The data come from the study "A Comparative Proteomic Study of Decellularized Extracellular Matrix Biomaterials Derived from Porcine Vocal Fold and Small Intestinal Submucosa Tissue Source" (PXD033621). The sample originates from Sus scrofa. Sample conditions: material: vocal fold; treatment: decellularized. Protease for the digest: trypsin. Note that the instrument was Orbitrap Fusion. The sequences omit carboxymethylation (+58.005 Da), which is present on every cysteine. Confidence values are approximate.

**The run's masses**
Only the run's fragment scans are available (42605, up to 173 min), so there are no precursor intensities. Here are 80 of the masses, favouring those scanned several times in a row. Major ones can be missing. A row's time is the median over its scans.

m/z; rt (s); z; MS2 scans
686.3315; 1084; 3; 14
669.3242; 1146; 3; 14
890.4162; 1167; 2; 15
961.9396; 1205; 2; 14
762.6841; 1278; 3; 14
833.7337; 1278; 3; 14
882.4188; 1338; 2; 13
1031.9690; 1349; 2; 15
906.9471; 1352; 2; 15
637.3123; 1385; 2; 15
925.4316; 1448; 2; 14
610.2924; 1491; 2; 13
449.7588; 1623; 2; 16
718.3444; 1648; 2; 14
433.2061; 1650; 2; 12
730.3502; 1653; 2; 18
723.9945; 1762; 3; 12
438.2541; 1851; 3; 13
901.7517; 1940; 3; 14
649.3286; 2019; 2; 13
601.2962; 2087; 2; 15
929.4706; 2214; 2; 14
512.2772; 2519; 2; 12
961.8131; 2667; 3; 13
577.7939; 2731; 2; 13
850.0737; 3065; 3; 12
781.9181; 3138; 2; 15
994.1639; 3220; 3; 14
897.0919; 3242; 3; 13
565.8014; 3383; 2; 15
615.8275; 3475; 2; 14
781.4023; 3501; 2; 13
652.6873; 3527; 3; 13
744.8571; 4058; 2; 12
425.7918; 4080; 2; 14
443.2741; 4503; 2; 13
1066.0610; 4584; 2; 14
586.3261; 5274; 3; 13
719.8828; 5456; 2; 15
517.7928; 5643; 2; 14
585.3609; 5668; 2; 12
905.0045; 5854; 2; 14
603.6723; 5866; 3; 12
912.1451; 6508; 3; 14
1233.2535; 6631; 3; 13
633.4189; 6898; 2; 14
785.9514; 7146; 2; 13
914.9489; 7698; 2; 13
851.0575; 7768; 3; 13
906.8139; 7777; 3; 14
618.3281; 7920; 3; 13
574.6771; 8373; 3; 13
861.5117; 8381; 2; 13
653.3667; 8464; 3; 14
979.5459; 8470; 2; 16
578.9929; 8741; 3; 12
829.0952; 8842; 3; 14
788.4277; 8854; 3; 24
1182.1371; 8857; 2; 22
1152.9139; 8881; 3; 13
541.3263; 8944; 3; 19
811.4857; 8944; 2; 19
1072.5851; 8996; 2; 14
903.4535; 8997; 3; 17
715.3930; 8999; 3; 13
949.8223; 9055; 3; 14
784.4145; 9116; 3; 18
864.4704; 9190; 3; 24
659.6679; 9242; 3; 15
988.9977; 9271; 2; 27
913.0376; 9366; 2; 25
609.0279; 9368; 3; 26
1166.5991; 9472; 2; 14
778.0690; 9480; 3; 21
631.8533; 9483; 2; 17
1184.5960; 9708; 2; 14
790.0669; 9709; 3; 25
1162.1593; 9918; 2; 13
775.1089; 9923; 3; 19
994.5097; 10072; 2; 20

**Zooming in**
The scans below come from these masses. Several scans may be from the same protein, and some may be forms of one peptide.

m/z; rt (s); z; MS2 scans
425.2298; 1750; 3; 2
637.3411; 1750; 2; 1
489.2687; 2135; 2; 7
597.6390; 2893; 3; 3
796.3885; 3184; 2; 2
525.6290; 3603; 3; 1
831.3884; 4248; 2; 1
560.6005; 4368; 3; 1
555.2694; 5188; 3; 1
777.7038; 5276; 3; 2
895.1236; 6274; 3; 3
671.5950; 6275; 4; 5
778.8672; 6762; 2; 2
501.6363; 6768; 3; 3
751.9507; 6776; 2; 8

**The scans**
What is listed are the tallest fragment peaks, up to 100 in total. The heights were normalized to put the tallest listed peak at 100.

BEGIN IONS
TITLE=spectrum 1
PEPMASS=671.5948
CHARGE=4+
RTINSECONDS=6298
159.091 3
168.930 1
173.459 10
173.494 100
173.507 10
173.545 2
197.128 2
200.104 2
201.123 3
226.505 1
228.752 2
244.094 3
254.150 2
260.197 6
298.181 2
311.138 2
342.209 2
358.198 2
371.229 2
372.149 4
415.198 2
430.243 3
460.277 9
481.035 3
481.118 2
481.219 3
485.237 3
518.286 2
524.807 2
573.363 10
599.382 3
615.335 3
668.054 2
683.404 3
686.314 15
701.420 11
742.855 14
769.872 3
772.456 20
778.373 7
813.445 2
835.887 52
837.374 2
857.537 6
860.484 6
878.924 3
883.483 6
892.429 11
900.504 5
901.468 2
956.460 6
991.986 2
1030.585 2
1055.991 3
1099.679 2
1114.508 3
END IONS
What each peak is:
b15²⁺ 835.89
y7 772.46
b12²⁺ 686.31
b13²⁺ 742.86
b16²⁺ 892.43
y6 701.42
y5 573.36
y4 460.28
b14²⁺ 778.37
y2 260.20
b17²⁺ 956.46
y8-NH3 883.48
b10 1114.51
y6-H2O 683.40
b18²⁺ 991.99
y6-H2O²⁺ 342.21
internal-QA 200.10
b3 371.23
Leading candidate: KLEGEASDFHEQIADLQAQIAELK (0.99)
Source protein: Myosin-11 (A0A8D1AHE1)

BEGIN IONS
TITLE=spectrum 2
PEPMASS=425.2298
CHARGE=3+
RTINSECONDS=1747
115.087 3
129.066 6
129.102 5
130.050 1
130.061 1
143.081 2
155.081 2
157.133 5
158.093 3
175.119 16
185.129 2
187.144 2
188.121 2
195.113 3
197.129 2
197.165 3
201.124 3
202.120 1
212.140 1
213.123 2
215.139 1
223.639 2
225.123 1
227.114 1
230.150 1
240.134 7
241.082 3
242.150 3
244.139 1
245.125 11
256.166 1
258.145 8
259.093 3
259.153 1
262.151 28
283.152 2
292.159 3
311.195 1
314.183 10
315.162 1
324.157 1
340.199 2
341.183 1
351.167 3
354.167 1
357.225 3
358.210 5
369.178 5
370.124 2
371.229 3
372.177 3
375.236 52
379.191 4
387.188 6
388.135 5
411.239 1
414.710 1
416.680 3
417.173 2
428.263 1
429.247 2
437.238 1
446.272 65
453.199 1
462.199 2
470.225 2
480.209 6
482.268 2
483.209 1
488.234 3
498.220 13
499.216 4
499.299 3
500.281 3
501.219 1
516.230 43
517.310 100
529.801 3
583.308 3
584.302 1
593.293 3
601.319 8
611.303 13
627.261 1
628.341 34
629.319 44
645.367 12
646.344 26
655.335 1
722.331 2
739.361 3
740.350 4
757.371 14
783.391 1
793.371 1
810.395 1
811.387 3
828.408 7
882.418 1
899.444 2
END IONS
What each peak is:
y5 517.31
y4 446.27
y3 375.24
b5 629.32
b4 516.23
y6-NH3 628.34
y2 262.15
y1 175.12
b6 757.37
b5-H2O 611.30
b4-H2O 498.22
y6 645.37
y2-NH3 245.13
y6-H2O²⁺ 314.18
b2 258.15
a5 601.32
b7 828.41
b2-H2O 240.13
b3 387.19
internal-EEE 388.14
internal-AL-CO 157.13
b3-H2O 369.18
y3-NH3 358.21
b6-NH3 740.35
b6²⁺ 379.19
y1-NH3 158.09
internal-EE 259.09
y5-NH3 500.28
b7-NH3 811.39
internal-AA-CO 115.09
internal-LS 201.12
internal-LQ 242.15
internal-EEL 372.18
internal-EE-H2O 241.08
y3-H2O 357.23
y5-H2O 499.30
b6-H2O 739.36
a4 488.23
y4²⁺ 223.64
internal-AA 143.08
y4-NH3 429.25
internal-AL 185.13
y3²⁺ 188.12
internal-EEE-H2O 370.12
b8 899.44
internal-EEEL 501.22
y4-H2O 428.26
internal-EEL-H2O 354.17
b7-H2O 810.40
b5²⁺ 315.16
internal-AAL 256.17
b7²⁺ 414.71
a2 230.15
b8-NH3 882.42
y2-H2O 244.14
Leading candidate: KEEELQAALSR (0.99)
Source protein: Myosin-11 (A0A8D1AHE1)

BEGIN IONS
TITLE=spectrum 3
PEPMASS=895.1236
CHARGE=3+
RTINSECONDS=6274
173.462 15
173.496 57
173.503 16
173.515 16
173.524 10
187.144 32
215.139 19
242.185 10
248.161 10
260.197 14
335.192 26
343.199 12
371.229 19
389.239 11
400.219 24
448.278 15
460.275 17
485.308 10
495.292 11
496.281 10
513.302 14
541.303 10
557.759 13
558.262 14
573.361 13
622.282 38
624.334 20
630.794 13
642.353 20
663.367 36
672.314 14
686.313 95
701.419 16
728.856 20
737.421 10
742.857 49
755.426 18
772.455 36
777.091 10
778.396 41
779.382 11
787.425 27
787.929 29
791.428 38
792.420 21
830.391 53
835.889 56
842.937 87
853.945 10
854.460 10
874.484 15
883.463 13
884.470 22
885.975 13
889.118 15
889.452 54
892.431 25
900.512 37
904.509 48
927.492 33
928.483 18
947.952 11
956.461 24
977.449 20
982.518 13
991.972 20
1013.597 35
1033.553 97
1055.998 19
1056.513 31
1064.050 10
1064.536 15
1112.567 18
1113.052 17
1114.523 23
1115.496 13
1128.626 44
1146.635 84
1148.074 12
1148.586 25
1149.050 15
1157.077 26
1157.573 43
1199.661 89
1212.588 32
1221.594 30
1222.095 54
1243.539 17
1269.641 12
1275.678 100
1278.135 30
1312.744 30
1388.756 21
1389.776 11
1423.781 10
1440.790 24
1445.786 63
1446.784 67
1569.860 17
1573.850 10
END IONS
The same neutral mass as scan 1, at another charge and at about the same time. The peaks in common include that scan's b16²⁺, b17²⁺, b18²⁺, y2, y4, y5, y6 and y7.
What each peak is:
b12²⁺ 686.31
y11 1199.66
b15²⁺ 835.89
y22²⁺+i 1222.10
parent-NH3³⁺ 889.45
b8 830.39
b13²⁺ 742.86
y10 1128.63
y21²⁺+i 1157.57
b11²⁺ 622.28
y8 900.51
y7 772.46
y9 1013.60
y16²⁺ 927.49
b22²⁺ 1212.59
y22²⁺ 1221.59
y23²⁺ 1278.14
y12 1312.74
y21²⁺ 1157.08
b16²⁺ 892.43
b17²⁺ 956.46
y13 1440.79
b10 1114.52
b9 977.45
b18²⁺ 991.97
b19²⁺ 1056.00
b3 371.23
b20²⁺ 1112.57
y7-NH3 755.43
y14 1569.86
b11 1243.54
y4 460.28
y6 701.42
parent-H2O³⁺ 889.12
y2 260.20
b10²⁺+i 558.26
b10²⁺ 557.76
y5 573.36
b21²⁺ 1148.07
y23-NH3²⁺ 1269.64
b17-NH3²⁺ 947.95
y3 389.24
y19²⁺ 1064.05
y15²⁺ 853.95
b2 242.19
y13-NH3 1423.78
Leading candidate: KLEGEASDFHEQIADLQAQIAELK (0.99)
Source protein: Myosin-11 (A0A8D1AHE1)
Another precursor seems to contribute: TLQGLEIELQSQLSTK/2 at m/z 894.49, with b2 215.14, y2 248.16, y3 335.19, b3 343.20, b4 400.22, y4 448.28, b5 513.30, y6 663.37, y7 791.43, b8 884.47, y8 904.51, y9 1033.55, y10 1146.64, y11 1275.68, y12 1388.76, y13 1445.79, y14 1573.85

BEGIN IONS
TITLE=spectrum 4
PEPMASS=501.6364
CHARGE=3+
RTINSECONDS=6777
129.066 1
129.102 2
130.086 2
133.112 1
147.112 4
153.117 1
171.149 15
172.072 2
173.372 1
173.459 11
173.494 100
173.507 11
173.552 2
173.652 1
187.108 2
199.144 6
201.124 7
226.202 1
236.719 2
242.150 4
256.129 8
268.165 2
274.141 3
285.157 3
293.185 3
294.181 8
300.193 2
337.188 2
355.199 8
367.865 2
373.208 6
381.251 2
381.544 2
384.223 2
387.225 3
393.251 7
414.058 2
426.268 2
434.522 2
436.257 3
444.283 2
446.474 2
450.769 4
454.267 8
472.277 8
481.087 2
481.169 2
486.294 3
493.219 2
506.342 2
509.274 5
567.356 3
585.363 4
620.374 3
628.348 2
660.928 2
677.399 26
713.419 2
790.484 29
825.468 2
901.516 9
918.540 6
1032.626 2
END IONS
What each peak is:
y7 790.48
y6 677.40
a2 171.15
y8-NH3 901.52
b5-H2O 454.27
internal-VSS-H2O 256.13
b4-H2O 355.20
y2 294.18
b5 472.28
y3 393.25
b2 199.14
y8 918.54
b4 373.21
b6 585.36
y1 147.11
internal-LQ 242.15
b6-H2O 567.36
internal-SSVL 387.23
internal-LGN 285.16
y5 620.37
internal-VSS 274.14
internal-GNIV 384.22
a5 444.28
y1-NH3 130.09
b7 713.42
y1-H2O 129.10
internal-VS 187.11
b3-H2O 268.17
internal-GN 172.07
internal-SVL 300.19
Leading candidate: VVSSVLQLGNIVFK (0.99)
Source protein: Myosin-11 (A0A8D1AHE1)

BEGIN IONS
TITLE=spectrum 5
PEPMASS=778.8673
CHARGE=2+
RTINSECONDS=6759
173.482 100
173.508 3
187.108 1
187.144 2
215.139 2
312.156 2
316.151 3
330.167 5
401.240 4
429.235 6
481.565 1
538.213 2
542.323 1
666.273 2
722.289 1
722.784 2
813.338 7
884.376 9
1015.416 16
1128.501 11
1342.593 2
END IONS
What each peak is:
y8 1015.42
y9 1128.50
y7 884.38
y6 813.34
b4 429.24
b3 330.17
a4 401.24
internal-TDV 316.15
y11 1342.59
y5 666.27
b2 215.14
a2 187.14
b3-H2O 312.16
y4 538.21
b5 542.32
Leading candidate: ITDVIMAFQAMCR (0.99)
Source protein: Myosin-11 (A0A8D1AHE1)

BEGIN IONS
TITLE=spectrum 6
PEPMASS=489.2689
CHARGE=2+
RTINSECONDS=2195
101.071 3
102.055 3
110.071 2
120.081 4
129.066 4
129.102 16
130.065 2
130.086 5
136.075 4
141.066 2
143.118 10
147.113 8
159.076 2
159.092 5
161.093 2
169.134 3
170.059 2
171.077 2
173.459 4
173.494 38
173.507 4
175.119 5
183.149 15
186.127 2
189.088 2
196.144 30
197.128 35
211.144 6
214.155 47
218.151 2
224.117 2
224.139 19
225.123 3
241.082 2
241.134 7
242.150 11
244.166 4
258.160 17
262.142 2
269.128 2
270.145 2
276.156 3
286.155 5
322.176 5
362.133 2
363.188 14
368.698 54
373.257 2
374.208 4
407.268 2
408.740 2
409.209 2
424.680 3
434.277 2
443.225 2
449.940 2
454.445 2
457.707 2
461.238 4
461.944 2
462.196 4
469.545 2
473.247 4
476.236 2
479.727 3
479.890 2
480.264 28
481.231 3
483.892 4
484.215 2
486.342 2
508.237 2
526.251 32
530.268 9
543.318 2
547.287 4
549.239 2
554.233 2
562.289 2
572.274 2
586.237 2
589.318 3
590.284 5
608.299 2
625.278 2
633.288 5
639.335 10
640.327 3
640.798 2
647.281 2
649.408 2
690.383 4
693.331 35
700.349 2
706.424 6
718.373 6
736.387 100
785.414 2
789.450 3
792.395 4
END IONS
What each peak is:
y6 736.39
y6²⁺ 368.70
a2 214.16
y4 526.25
parent-H2O²⁺ 480.26
b2-H2O 224.14
y1-H2O 129.10
internal-LP-CO 183.15
y3 363.19
b2 242.15
y5 639.34
y1 147.11
internal-LP 211.14
y6-H2O 718.37
y1-NH3 130.09
internal-PIYSE 590.28
b3-NH3 322.18
internal-PIY 374.21
internal-PIYS 461.24
Imm-Y 136.08
a1 101.07
b2-NH3 225.12
Imm-E 102.06
y2 276.16
y4-H2O 508.24
b4-H2O 434.28
Leading candidate: QLPIYSEK (0.99)
Source protein: Myosin-11 (A0A8D1AHE1)

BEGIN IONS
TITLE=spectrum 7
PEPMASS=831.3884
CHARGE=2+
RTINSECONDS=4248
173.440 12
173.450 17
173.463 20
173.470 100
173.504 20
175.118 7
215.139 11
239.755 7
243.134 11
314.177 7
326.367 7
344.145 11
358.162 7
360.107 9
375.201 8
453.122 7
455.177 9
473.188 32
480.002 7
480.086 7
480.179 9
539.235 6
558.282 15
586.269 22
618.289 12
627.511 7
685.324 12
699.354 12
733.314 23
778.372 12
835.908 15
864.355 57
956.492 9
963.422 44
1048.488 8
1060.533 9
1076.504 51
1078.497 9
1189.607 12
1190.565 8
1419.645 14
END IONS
What each peak is:
y7 864.36
y9 1076.50
y8 963.42
b4 473.19
y6 733.31
b5 586.27
a5 558.28
y12 1419.65
y5 618.29
b6 699.35
y10 1189.61
b2 243.13
internal-DDI 344.15
a2 215.14
internal-EDD 360.11
b4-H2O 455.18
y3 375.20
b3 358.16
Leading candidate: LEDDILVMDDQNNK (0.99)
Source protein: Myosin-11 (A0A8D1AHE1)

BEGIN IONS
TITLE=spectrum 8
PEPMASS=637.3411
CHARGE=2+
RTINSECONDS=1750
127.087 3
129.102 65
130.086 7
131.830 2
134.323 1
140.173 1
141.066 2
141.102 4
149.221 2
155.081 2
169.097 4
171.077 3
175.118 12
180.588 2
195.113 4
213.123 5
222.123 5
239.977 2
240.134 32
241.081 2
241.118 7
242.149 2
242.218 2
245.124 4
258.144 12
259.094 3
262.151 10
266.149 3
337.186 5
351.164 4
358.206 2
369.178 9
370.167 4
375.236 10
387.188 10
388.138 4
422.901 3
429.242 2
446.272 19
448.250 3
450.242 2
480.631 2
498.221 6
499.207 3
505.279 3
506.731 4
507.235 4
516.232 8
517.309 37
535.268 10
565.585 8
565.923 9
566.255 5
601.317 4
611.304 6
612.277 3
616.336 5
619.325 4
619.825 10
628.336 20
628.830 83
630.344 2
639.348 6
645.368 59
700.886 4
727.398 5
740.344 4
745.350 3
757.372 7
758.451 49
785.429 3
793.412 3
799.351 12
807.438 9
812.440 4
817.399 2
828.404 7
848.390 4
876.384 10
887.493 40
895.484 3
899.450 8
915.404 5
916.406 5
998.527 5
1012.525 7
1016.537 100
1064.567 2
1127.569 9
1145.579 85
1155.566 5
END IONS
The same neutral mass as scan 2, at another charge and at about the same time. Recurring here: scan 2's b7, b8, y1, y2, y3, y4, y5 and y6.
What each peak is:
y9 1016.54
y10 1145.58
parent-NH3²⁺ 628.83
y6 645.37
y7 758.45
y8 887.49
y5 517.31
b2-H2O 240.13
parent-H2O²⁺ 628.34
y4 446.27
y1 175.12
b2 258.14
y2 262.15
b3 387.19
y3 375.24
y10-H2O 1127.57
b3-H2O 369.18
b8 899.45
b4 516.23
b7 828.40
b6 757.37
b9 1012.53
b2-NH3 241.12
b4-H2O 498.22
b5-H2O 611.30
y9-H2O 998.53
y2-NH3 245.12
b6-NH3 740.34
internal-EEE 388.14
internal-EE 259.09
b4-NH3 499.21
internal-EE-H2O 241.08
y4-NH3 429.24
y3-NH3 358.21
internal-LQ 242.15
Leading candidate: KEEELQAALSR (0.99)
Source protein: Myosin-11 (A0A8D1AHE1)

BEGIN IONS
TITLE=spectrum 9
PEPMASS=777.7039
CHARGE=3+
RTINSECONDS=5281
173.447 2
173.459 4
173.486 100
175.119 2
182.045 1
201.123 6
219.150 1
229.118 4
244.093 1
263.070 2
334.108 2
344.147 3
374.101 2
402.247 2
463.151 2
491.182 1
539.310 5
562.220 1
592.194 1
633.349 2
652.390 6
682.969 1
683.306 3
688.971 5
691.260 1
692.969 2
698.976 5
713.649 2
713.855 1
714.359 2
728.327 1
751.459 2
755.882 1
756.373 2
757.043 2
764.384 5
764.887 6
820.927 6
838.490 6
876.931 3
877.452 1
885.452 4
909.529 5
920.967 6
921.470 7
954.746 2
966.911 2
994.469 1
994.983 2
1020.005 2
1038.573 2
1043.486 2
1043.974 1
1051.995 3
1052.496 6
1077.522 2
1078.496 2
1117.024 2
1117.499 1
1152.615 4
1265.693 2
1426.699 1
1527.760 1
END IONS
What each peak is:
y16²⁺+i 921.47
y7 838.49
y13²⁺+i 764.89
y5 652.39
y18²⁺+i 1052.50
a2 201.12
y14²⁺ 820.93
y16²⁺ 920.97
y13²⁺ 764.38
y4 539.31
y8 909.53
y15²⁺ 885.45
b2 229.12
y10 1152.62
y18²⁺ 1052.00
b3 344.15
y15-NH3²⁺ 876.93
y3 402.25
y12²⁺+i 714.36
parent-CH4SO³⁺ 756.37
y6 751.46
internal-EDM[Oxidation]A 463.15
y18-NH3²⁺ 1043.49
y9 1038.57
y1 175.12
y18-CH4SO²⁺ 1020.01
y11²⁺ 633.35
internal-DM[Oxidation]A 334.11
y11 1265.69
b6 691.26
b5 562.22
y12²⁺ 713.86
b4 491.18
y13 1527.76
Leading candidate: VEDM[Oxidation]AELTCLNEASVLHNLR (0.99)
Source protein: Myosin-11 (A0A8D1AHE1)

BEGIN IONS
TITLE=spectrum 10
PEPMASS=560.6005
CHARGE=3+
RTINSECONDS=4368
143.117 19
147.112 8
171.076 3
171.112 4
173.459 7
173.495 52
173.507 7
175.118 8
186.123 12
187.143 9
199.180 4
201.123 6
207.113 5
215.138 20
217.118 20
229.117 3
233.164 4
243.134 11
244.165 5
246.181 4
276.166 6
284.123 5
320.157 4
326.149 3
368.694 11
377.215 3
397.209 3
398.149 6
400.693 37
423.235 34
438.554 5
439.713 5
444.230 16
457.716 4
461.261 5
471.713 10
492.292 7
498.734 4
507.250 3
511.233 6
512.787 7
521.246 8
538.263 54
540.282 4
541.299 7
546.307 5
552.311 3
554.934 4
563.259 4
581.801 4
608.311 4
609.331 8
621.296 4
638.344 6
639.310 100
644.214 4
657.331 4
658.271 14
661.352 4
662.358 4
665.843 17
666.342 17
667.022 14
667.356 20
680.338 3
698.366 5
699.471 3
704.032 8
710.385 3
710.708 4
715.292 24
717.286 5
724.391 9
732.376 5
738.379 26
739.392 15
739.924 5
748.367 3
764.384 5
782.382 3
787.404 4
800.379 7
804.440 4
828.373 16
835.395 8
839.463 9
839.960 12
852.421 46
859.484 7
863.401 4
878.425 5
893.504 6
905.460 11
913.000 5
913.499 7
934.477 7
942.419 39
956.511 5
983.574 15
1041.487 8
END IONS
What each peak is:
y5 639.31
y4 538.26
y7 852.42
b8 942.42
y3 423.24
y6 738.38
b6 715.29
internal-GI-CO 143.12
b7 828.37
b5 658.27
b8²⁺ 471.71
b9²⁺ 521.25
b9 1041.49
y1 175.12
y7-NH3 835.40
a7 800.38
internal-VT 201.12
b3 398.15
y2 276.17
b4 511.23
b8-CH4SO 878.43
y5-H2O 621.30
b10-NH3²⁺ 563.26
internal-GI 171.11
y5²⁺ 320.16
Leading candidate: VCHLM[Oxidation]GINVTDFTR (0.99)
Source protein: Myosin-11 (A0A8D1AHE1)

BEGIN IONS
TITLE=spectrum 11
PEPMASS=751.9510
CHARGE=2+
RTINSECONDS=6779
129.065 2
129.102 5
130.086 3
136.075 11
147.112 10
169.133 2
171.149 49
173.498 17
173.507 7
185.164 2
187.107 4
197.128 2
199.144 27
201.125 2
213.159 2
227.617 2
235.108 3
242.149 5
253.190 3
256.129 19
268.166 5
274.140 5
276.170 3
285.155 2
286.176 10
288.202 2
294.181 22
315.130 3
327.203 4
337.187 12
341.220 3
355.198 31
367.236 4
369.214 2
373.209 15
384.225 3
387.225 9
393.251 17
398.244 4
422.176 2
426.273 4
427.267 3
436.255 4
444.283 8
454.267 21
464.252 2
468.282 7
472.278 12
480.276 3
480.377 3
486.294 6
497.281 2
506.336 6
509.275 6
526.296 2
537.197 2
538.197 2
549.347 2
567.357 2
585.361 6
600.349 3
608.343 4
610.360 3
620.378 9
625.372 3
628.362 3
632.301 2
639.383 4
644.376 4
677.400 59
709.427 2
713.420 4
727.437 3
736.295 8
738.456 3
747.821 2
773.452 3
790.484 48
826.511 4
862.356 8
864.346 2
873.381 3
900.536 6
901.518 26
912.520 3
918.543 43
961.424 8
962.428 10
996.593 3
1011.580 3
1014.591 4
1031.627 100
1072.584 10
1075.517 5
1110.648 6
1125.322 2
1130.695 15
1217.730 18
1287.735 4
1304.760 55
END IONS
The same neutral mass as scan 4, in a different charge state and at about the same time. Shared peaks include scan 4's b7, y1, y2, y3, y5, y6, y7 and y8.
What each peak is:
y9 1031.63
y6 677.40
y12 1304.76
a2 171.15
y7 790.48
y8 918.54
b4-H2O 355.20
b2 199.14
y8-NH3 901.52
y2 294.18
b5-H2O 454.27
internal-VSS-H2O 256.13
y11 1217.73
y3 393.25
b4 373.21
y10 1130.70
b5 472.28
y1 147.11
b3 286.18
y5 620.38
internal-SSVL 387.23
a5 444.28
b11 1110.65
y4 506.34
b6 585.36
internal-LQ 242.15
internal-VSS 274.14
y1-H2O 129.10
b3-H2O 268.17
b8 826.51
internal-VS 187.11
y9-NH3 1014.59
y12-NH3 1287.74
b7 713.42
y12-NH3²⁺ 644.38
internal-NIV 327.20
internal-LGNI 398.24
y1-NH3 130.09
internal-GNIV 384.23
internal-VLQ 341.22
y7-NH3 773.45
y2-H2O 276.17
internal-VL 213.16
internal-VL-CO 185.16
internal-LGN 285.16
Leading candidate: VVSSVLQLGNIVFK (0.99)
Source protein: Myosin-11 (A0A8D1AHE1)

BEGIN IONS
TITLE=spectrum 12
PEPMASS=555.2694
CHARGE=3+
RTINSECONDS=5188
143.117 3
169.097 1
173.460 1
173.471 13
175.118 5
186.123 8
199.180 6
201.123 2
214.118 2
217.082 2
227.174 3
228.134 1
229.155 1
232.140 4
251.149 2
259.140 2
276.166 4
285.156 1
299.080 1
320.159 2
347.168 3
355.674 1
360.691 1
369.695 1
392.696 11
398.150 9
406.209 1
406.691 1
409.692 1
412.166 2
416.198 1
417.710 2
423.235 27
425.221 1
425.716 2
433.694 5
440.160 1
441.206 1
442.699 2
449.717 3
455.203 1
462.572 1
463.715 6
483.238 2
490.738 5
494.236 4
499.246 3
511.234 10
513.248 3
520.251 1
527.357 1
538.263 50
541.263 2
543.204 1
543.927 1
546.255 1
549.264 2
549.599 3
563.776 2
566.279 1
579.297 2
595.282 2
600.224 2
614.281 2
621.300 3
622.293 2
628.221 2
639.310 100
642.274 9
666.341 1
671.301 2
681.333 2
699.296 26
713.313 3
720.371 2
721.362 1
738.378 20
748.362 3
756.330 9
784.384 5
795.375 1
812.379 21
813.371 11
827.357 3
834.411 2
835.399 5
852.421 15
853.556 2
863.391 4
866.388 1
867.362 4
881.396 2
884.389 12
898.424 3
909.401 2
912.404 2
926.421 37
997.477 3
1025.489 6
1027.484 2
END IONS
Relative to scan 10, this peptide measures about 15.99 Da lighter. Recurring here: scan 10's y1, y2, y3, y4, y5, y5²⁺, y6 and y7. Moved by the same mass, divided by the ion's charge: that scan's b5 to 642.27, b6 to 699.30, b7 to 812.38, b8 to 926.42, b8²⁺ to 463.72.
What each peak is:
y5 639.31
y4 538.26
b8 926.42
y3 423.24
b6 699.30
b7 812.38
y6 738.38
y7 852.42
b4 511.23
b3 398.15
b5 642.27
internal-NV-CO 186.12
b8²⁺ 463.72
b9 1025.49
y7-NH3 835.40
a7 784.38
y1 175.12
y2 276.17
a8 898.42
y5-H2O 621.30
b9²⁺ 513.25
parent-NH3³⁺ 549.60
internal-NV 214.12
a6 671.30
a4 483.24
y7-H2O 834.41
y5²⁺ 320.16
internal-TD 217.08
y2-NH3 259.14
y6-H2O 720.37
internal-CHL 412.17
parent-H2O³⁺ 549.26
b8-NH3 909.40
internal-VT 201.12
y7-H2O²⁺ 417.71
a5 614.28
b10²⁺ 563.78
internal-HL 251.15
b8-NH3²⁺ 455.20
internal-IN 228.13
y4-H2O 520.25
y6²⁺ 369.70
internal-GIN 285.16
y6-H2O²⁺ 360.69
b7²⁺ 406.69
y3-NH3 406.21
internal-CHLM 543.20
internal-CH 299.08
internal-MGIN 416.20
Leading candidate: VCHLMGINVTDFTR (0.99)
Source protein: Myosin-11 (A0A8D1AHE1)

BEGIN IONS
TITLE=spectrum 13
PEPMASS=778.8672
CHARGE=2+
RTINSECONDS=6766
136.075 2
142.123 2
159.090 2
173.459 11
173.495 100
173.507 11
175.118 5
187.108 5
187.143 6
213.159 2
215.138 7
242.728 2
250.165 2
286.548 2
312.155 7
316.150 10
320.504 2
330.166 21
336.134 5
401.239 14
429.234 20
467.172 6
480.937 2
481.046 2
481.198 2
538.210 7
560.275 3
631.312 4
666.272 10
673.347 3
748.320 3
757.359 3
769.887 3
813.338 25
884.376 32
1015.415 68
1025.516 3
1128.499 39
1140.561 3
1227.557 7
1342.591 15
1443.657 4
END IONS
Same precursor as scan 5 and at about the same time. Shared peaks include that scan's b4, y4, y5, y6, y7, y8, y9 and y11.
What each peak is:
y8 1015.42
y9 1128.50
y7 884.38
y6 813.34
b3 330.17
b4 429.23
y11 1342.59
a4 401.24
y5 666.27
internal-TDV 316.15
b2 215.14
y10 1227.56
y4 538.21
b3-H2O 312.16
a2 187.14
y3 467.17
y1 175.12
y2 336.13
y12 1443.66
internal-VI 213.16
Leading candidate: ITDVIMAFQAMCR (0.99)
Source protein: Myosin-11 (A0A8D1AHE1)

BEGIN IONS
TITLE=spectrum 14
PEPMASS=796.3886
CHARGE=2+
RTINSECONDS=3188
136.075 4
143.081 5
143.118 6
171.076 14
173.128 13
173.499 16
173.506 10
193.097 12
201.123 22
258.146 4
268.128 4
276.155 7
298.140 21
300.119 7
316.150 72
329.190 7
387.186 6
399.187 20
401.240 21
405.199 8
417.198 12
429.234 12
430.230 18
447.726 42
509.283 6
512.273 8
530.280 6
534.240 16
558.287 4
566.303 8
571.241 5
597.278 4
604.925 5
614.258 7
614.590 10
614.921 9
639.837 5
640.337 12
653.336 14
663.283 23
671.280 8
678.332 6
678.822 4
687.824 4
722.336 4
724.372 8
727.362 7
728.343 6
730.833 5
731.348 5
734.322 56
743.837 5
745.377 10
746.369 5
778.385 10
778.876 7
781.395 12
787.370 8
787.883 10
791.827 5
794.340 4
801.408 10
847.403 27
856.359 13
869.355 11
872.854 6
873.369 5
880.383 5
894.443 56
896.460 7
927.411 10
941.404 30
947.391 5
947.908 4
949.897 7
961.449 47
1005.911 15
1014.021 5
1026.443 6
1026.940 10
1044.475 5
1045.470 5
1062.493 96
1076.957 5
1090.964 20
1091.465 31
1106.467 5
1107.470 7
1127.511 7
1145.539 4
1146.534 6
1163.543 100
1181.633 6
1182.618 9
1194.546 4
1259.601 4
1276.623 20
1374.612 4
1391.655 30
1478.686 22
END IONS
What each peak is:
y10 1163.54
y9 1062.49
b3 316.15
y6 734.32
y8 961.45
y12 1391.66
y7 847.40
y5 663.28
y13 1478.69
b2 201.12
b3-H2O 298.14
a4 401.24
y11 1276.62
internal-LTTN 430.23
y4 534.24
a2 173.13
b4 429.23
internal-SDLT 417.20
parent-NH3²⁺ 787.88
b7 745.38
b5-H2O 512.27
y3 405.20
y2 276.16
b7-H2O 727.36
b5 530.28
b7-NH3 728.34
y3-H2O 387.19
y10-H2O+i 1146.53
y9-NH3 1045.47
y9-H2O 1044.48
y10-H2O 1145.54
y2-H2O 258.15
y12-NH3²⁺ 687.82
y11-NH3 1259.60
Leading candidate: ISDLTTNLAEEEEK (0.99)
Source protein: Myosin-11 (A0A8D1AHE1)

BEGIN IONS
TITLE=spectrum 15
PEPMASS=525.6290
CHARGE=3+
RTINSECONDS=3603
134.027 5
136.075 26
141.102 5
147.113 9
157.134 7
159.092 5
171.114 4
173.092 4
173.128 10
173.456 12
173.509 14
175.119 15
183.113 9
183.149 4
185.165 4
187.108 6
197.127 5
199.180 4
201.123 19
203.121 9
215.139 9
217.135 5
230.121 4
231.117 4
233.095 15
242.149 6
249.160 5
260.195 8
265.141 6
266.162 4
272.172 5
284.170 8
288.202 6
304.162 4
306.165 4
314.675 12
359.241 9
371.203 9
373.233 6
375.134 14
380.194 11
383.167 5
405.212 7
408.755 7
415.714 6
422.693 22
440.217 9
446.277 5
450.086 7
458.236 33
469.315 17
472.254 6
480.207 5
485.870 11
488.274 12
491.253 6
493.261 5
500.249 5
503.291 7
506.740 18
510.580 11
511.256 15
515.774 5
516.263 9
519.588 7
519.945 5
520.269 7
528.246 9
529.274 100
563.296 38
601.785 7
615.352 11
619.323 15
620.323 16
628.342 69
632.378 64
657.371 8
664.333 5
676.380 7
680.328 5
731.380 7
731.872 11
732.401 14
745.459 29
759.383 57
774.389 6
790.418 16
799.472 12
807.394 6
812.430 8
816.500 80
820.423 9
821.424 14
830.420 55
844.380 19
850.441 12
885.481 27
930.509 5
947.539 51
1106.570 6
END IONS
What each peak is:
y5 529.27
b7 816.50
y6 628.34
b5 632.38
y7 759.38
y8 830.42
b8 947.54
y4 458.24
b6 745.46
Imm-Y 136.08
b4 469.32
y6²⁺ 314.68
b7-NH3 799.47
b5-NH3 615.35
y7²⁺ 380.19
y1 147.11
internal-MV-CO 203.12
y3 371.20
y2 284.17
b7²⁺ 408.76
internal-IQY 405.21
b6²⁺ 373.23
y10 1106.57
internal-IQ 242.15
y8²⁺ 415.71
y5²⁺ 265.14
y9²⁺ 472.25
b8-NH3 930.51
internal-ASSH 383.17
internal-VA 171.11
internal-MV 231.12
y2-H2O 266.16
Leading candidate: KVIQYLAMVASSHK (0.99)
Source protein: Myosin-11 (A0A8D1AHE1)

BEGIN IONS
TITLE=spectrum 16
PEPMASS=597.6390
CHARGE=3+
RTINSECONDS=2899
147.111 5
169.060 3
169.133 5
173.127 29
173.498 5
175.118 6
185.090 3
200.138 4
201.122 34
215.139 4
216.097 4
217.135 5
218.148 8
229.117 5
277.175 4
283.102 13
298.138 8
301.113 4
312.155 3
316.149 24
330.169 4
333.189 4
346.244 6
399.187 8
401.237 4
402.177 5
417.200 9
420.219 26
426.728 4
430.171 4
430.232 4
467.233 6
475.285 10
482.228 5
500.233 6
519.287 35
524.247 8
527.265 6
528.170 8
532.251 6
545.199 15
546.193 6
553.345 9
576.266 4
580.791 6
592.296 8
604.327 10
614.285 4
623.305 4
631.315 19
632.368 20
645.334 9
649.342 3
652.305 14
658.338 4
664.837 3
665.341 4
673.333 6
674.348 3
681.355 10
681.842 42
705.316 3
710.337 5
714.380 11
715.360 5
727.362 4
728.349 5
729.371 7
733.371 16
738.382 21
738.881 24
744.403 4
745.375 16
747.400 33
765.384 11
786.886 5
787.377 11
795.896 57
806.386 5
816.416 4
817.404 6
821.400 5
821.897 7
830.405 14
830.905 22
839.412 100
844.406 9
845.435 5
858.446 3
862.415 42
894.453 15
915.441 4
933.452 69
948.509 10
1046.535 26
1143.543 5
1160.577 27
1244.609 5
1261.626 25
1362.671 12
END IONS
Compared with scan 14, the neutral mass is about 199.13 Da heavier. The peaks in common include that scan's b2, b3 and b7. Shifted by that mass: scan 14's y2 to 475.29 (y4 here), y3 to 604.33 (y5 here), y4 to 733.37 (y6 here), y5 to 862.42 (y7 here), y6 to 933.45 (y8 here).
What each peak is:
y15²⁺ 839.41
y8 933.45
y14²⁺ 795.90
y7 862.42
y12²⁺ 681.84
b2 201.12
a2 173.13
y10 1160.58
y9 1046.54
y11 1261.63
y13²⁺+i 738.88
b3 316.15
y15-NH3²⁺ 830.91
y13²⁺ 738.38
y11²⁺ 631.32
y6 733.37
b7 745.38
y15-H2O²⁺ 830.41
y12 1362.67
b14²⁺ 787.38
y4 475.29
y5 604.33
internal-SDLT 417.20
y7-H2O 844.41
b3-H2O 298.14
y2 218.15
y13-H2O²⁺ 729.37
y8²⁺ 467.23
y10²⁺ 580.79
y3 346.24
y12-NH3²⁺ 673.33
y1 147.11
y11-NH3 1244.61
b7-NH3 728.35
internal-DL 229.12
y10-NH3 1143.54
y14-H2O²⁺ 786.89
y6-H2O 715.36
b7-H2O 727.36
y8-H2O 915.44
y2-H2O 200.14
internal-LT 215.14
internal-TN 216.10
b8 858.45
Leading candidate: ISDLTTNLAEEEEKAK (0.99)
Source protein: Myosin-11 (A0A8D1AHE1)

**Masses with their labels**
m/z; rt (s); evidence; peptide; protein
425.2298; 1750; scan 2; KEEELQAALSR; Myosin-11 (A0A8D1AHE1)
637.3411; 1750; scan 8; KEEELQAALSR; Myosin-11 (A0A8D1AHE1)
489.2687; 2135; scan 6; QLPIYSEK; Myosin-11 (A0A8D1AHE1)
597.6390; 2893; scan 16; ISDLTTNLAEEEEKAK; Myosin-11 (A0A8D1AHE1)
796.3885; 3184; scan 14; ISDLTTNLAEEEEK; Myosin-11 (A0A8D1AHE1)
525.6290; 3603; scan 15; KVIQYLAMVASSHK; Myosin-11 (A0A8D1AHE1)
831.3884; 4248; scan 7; LEDDILVMDDQNNK; Myosin-11 (A0A8D1AHE1)
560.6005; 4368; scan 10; VCHLM[Oxidation]GINVTDFTR; Myosin-11 (A0A8D1AHE1)
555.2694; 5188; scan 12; VCHLMGINVTDFTR; Myosin-11 (A0A8D1AHE1)
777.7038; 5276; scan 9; VEDM[Oxidation]AELTCLNEASVLHNLR; Myosin-11 (A0A8D1AHE1)
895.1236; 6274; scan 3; KLEGEASDFHEQIADLQAQIAELK; Myosin-11 (A0A8D1AHE1)
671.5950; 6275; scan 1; KLEGEASDFHEQIADLQAQIAELK; Myosin-11 (A0A8D1AHE1)
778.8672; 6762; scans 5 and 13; ITDVIMAFQAMCR; Myosin-11 (A0A8D1AHE1)
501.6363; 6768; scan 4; VVSSVLQLGNIVFK; Myosin-11 (A0A8D1AHE1)
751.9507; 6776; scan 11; VVSSVLQLGNIVFK; Myosin-11 (A0A8D1AHE1)

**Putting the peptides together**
- Scans 1, 2, 3, 4, 5, 6, 7, 8, 9, 10, 11, 12, 13, 14, 15 and 16: 11 peptides of Myosin-11 (A0A8D1AHE1). These scans cover residues 87-106, 130-137, 190-203, 301-314, 333-346, 738-750, 935-948, 960-975, 1011-1034 and 1040-1050 of its 1890 residues.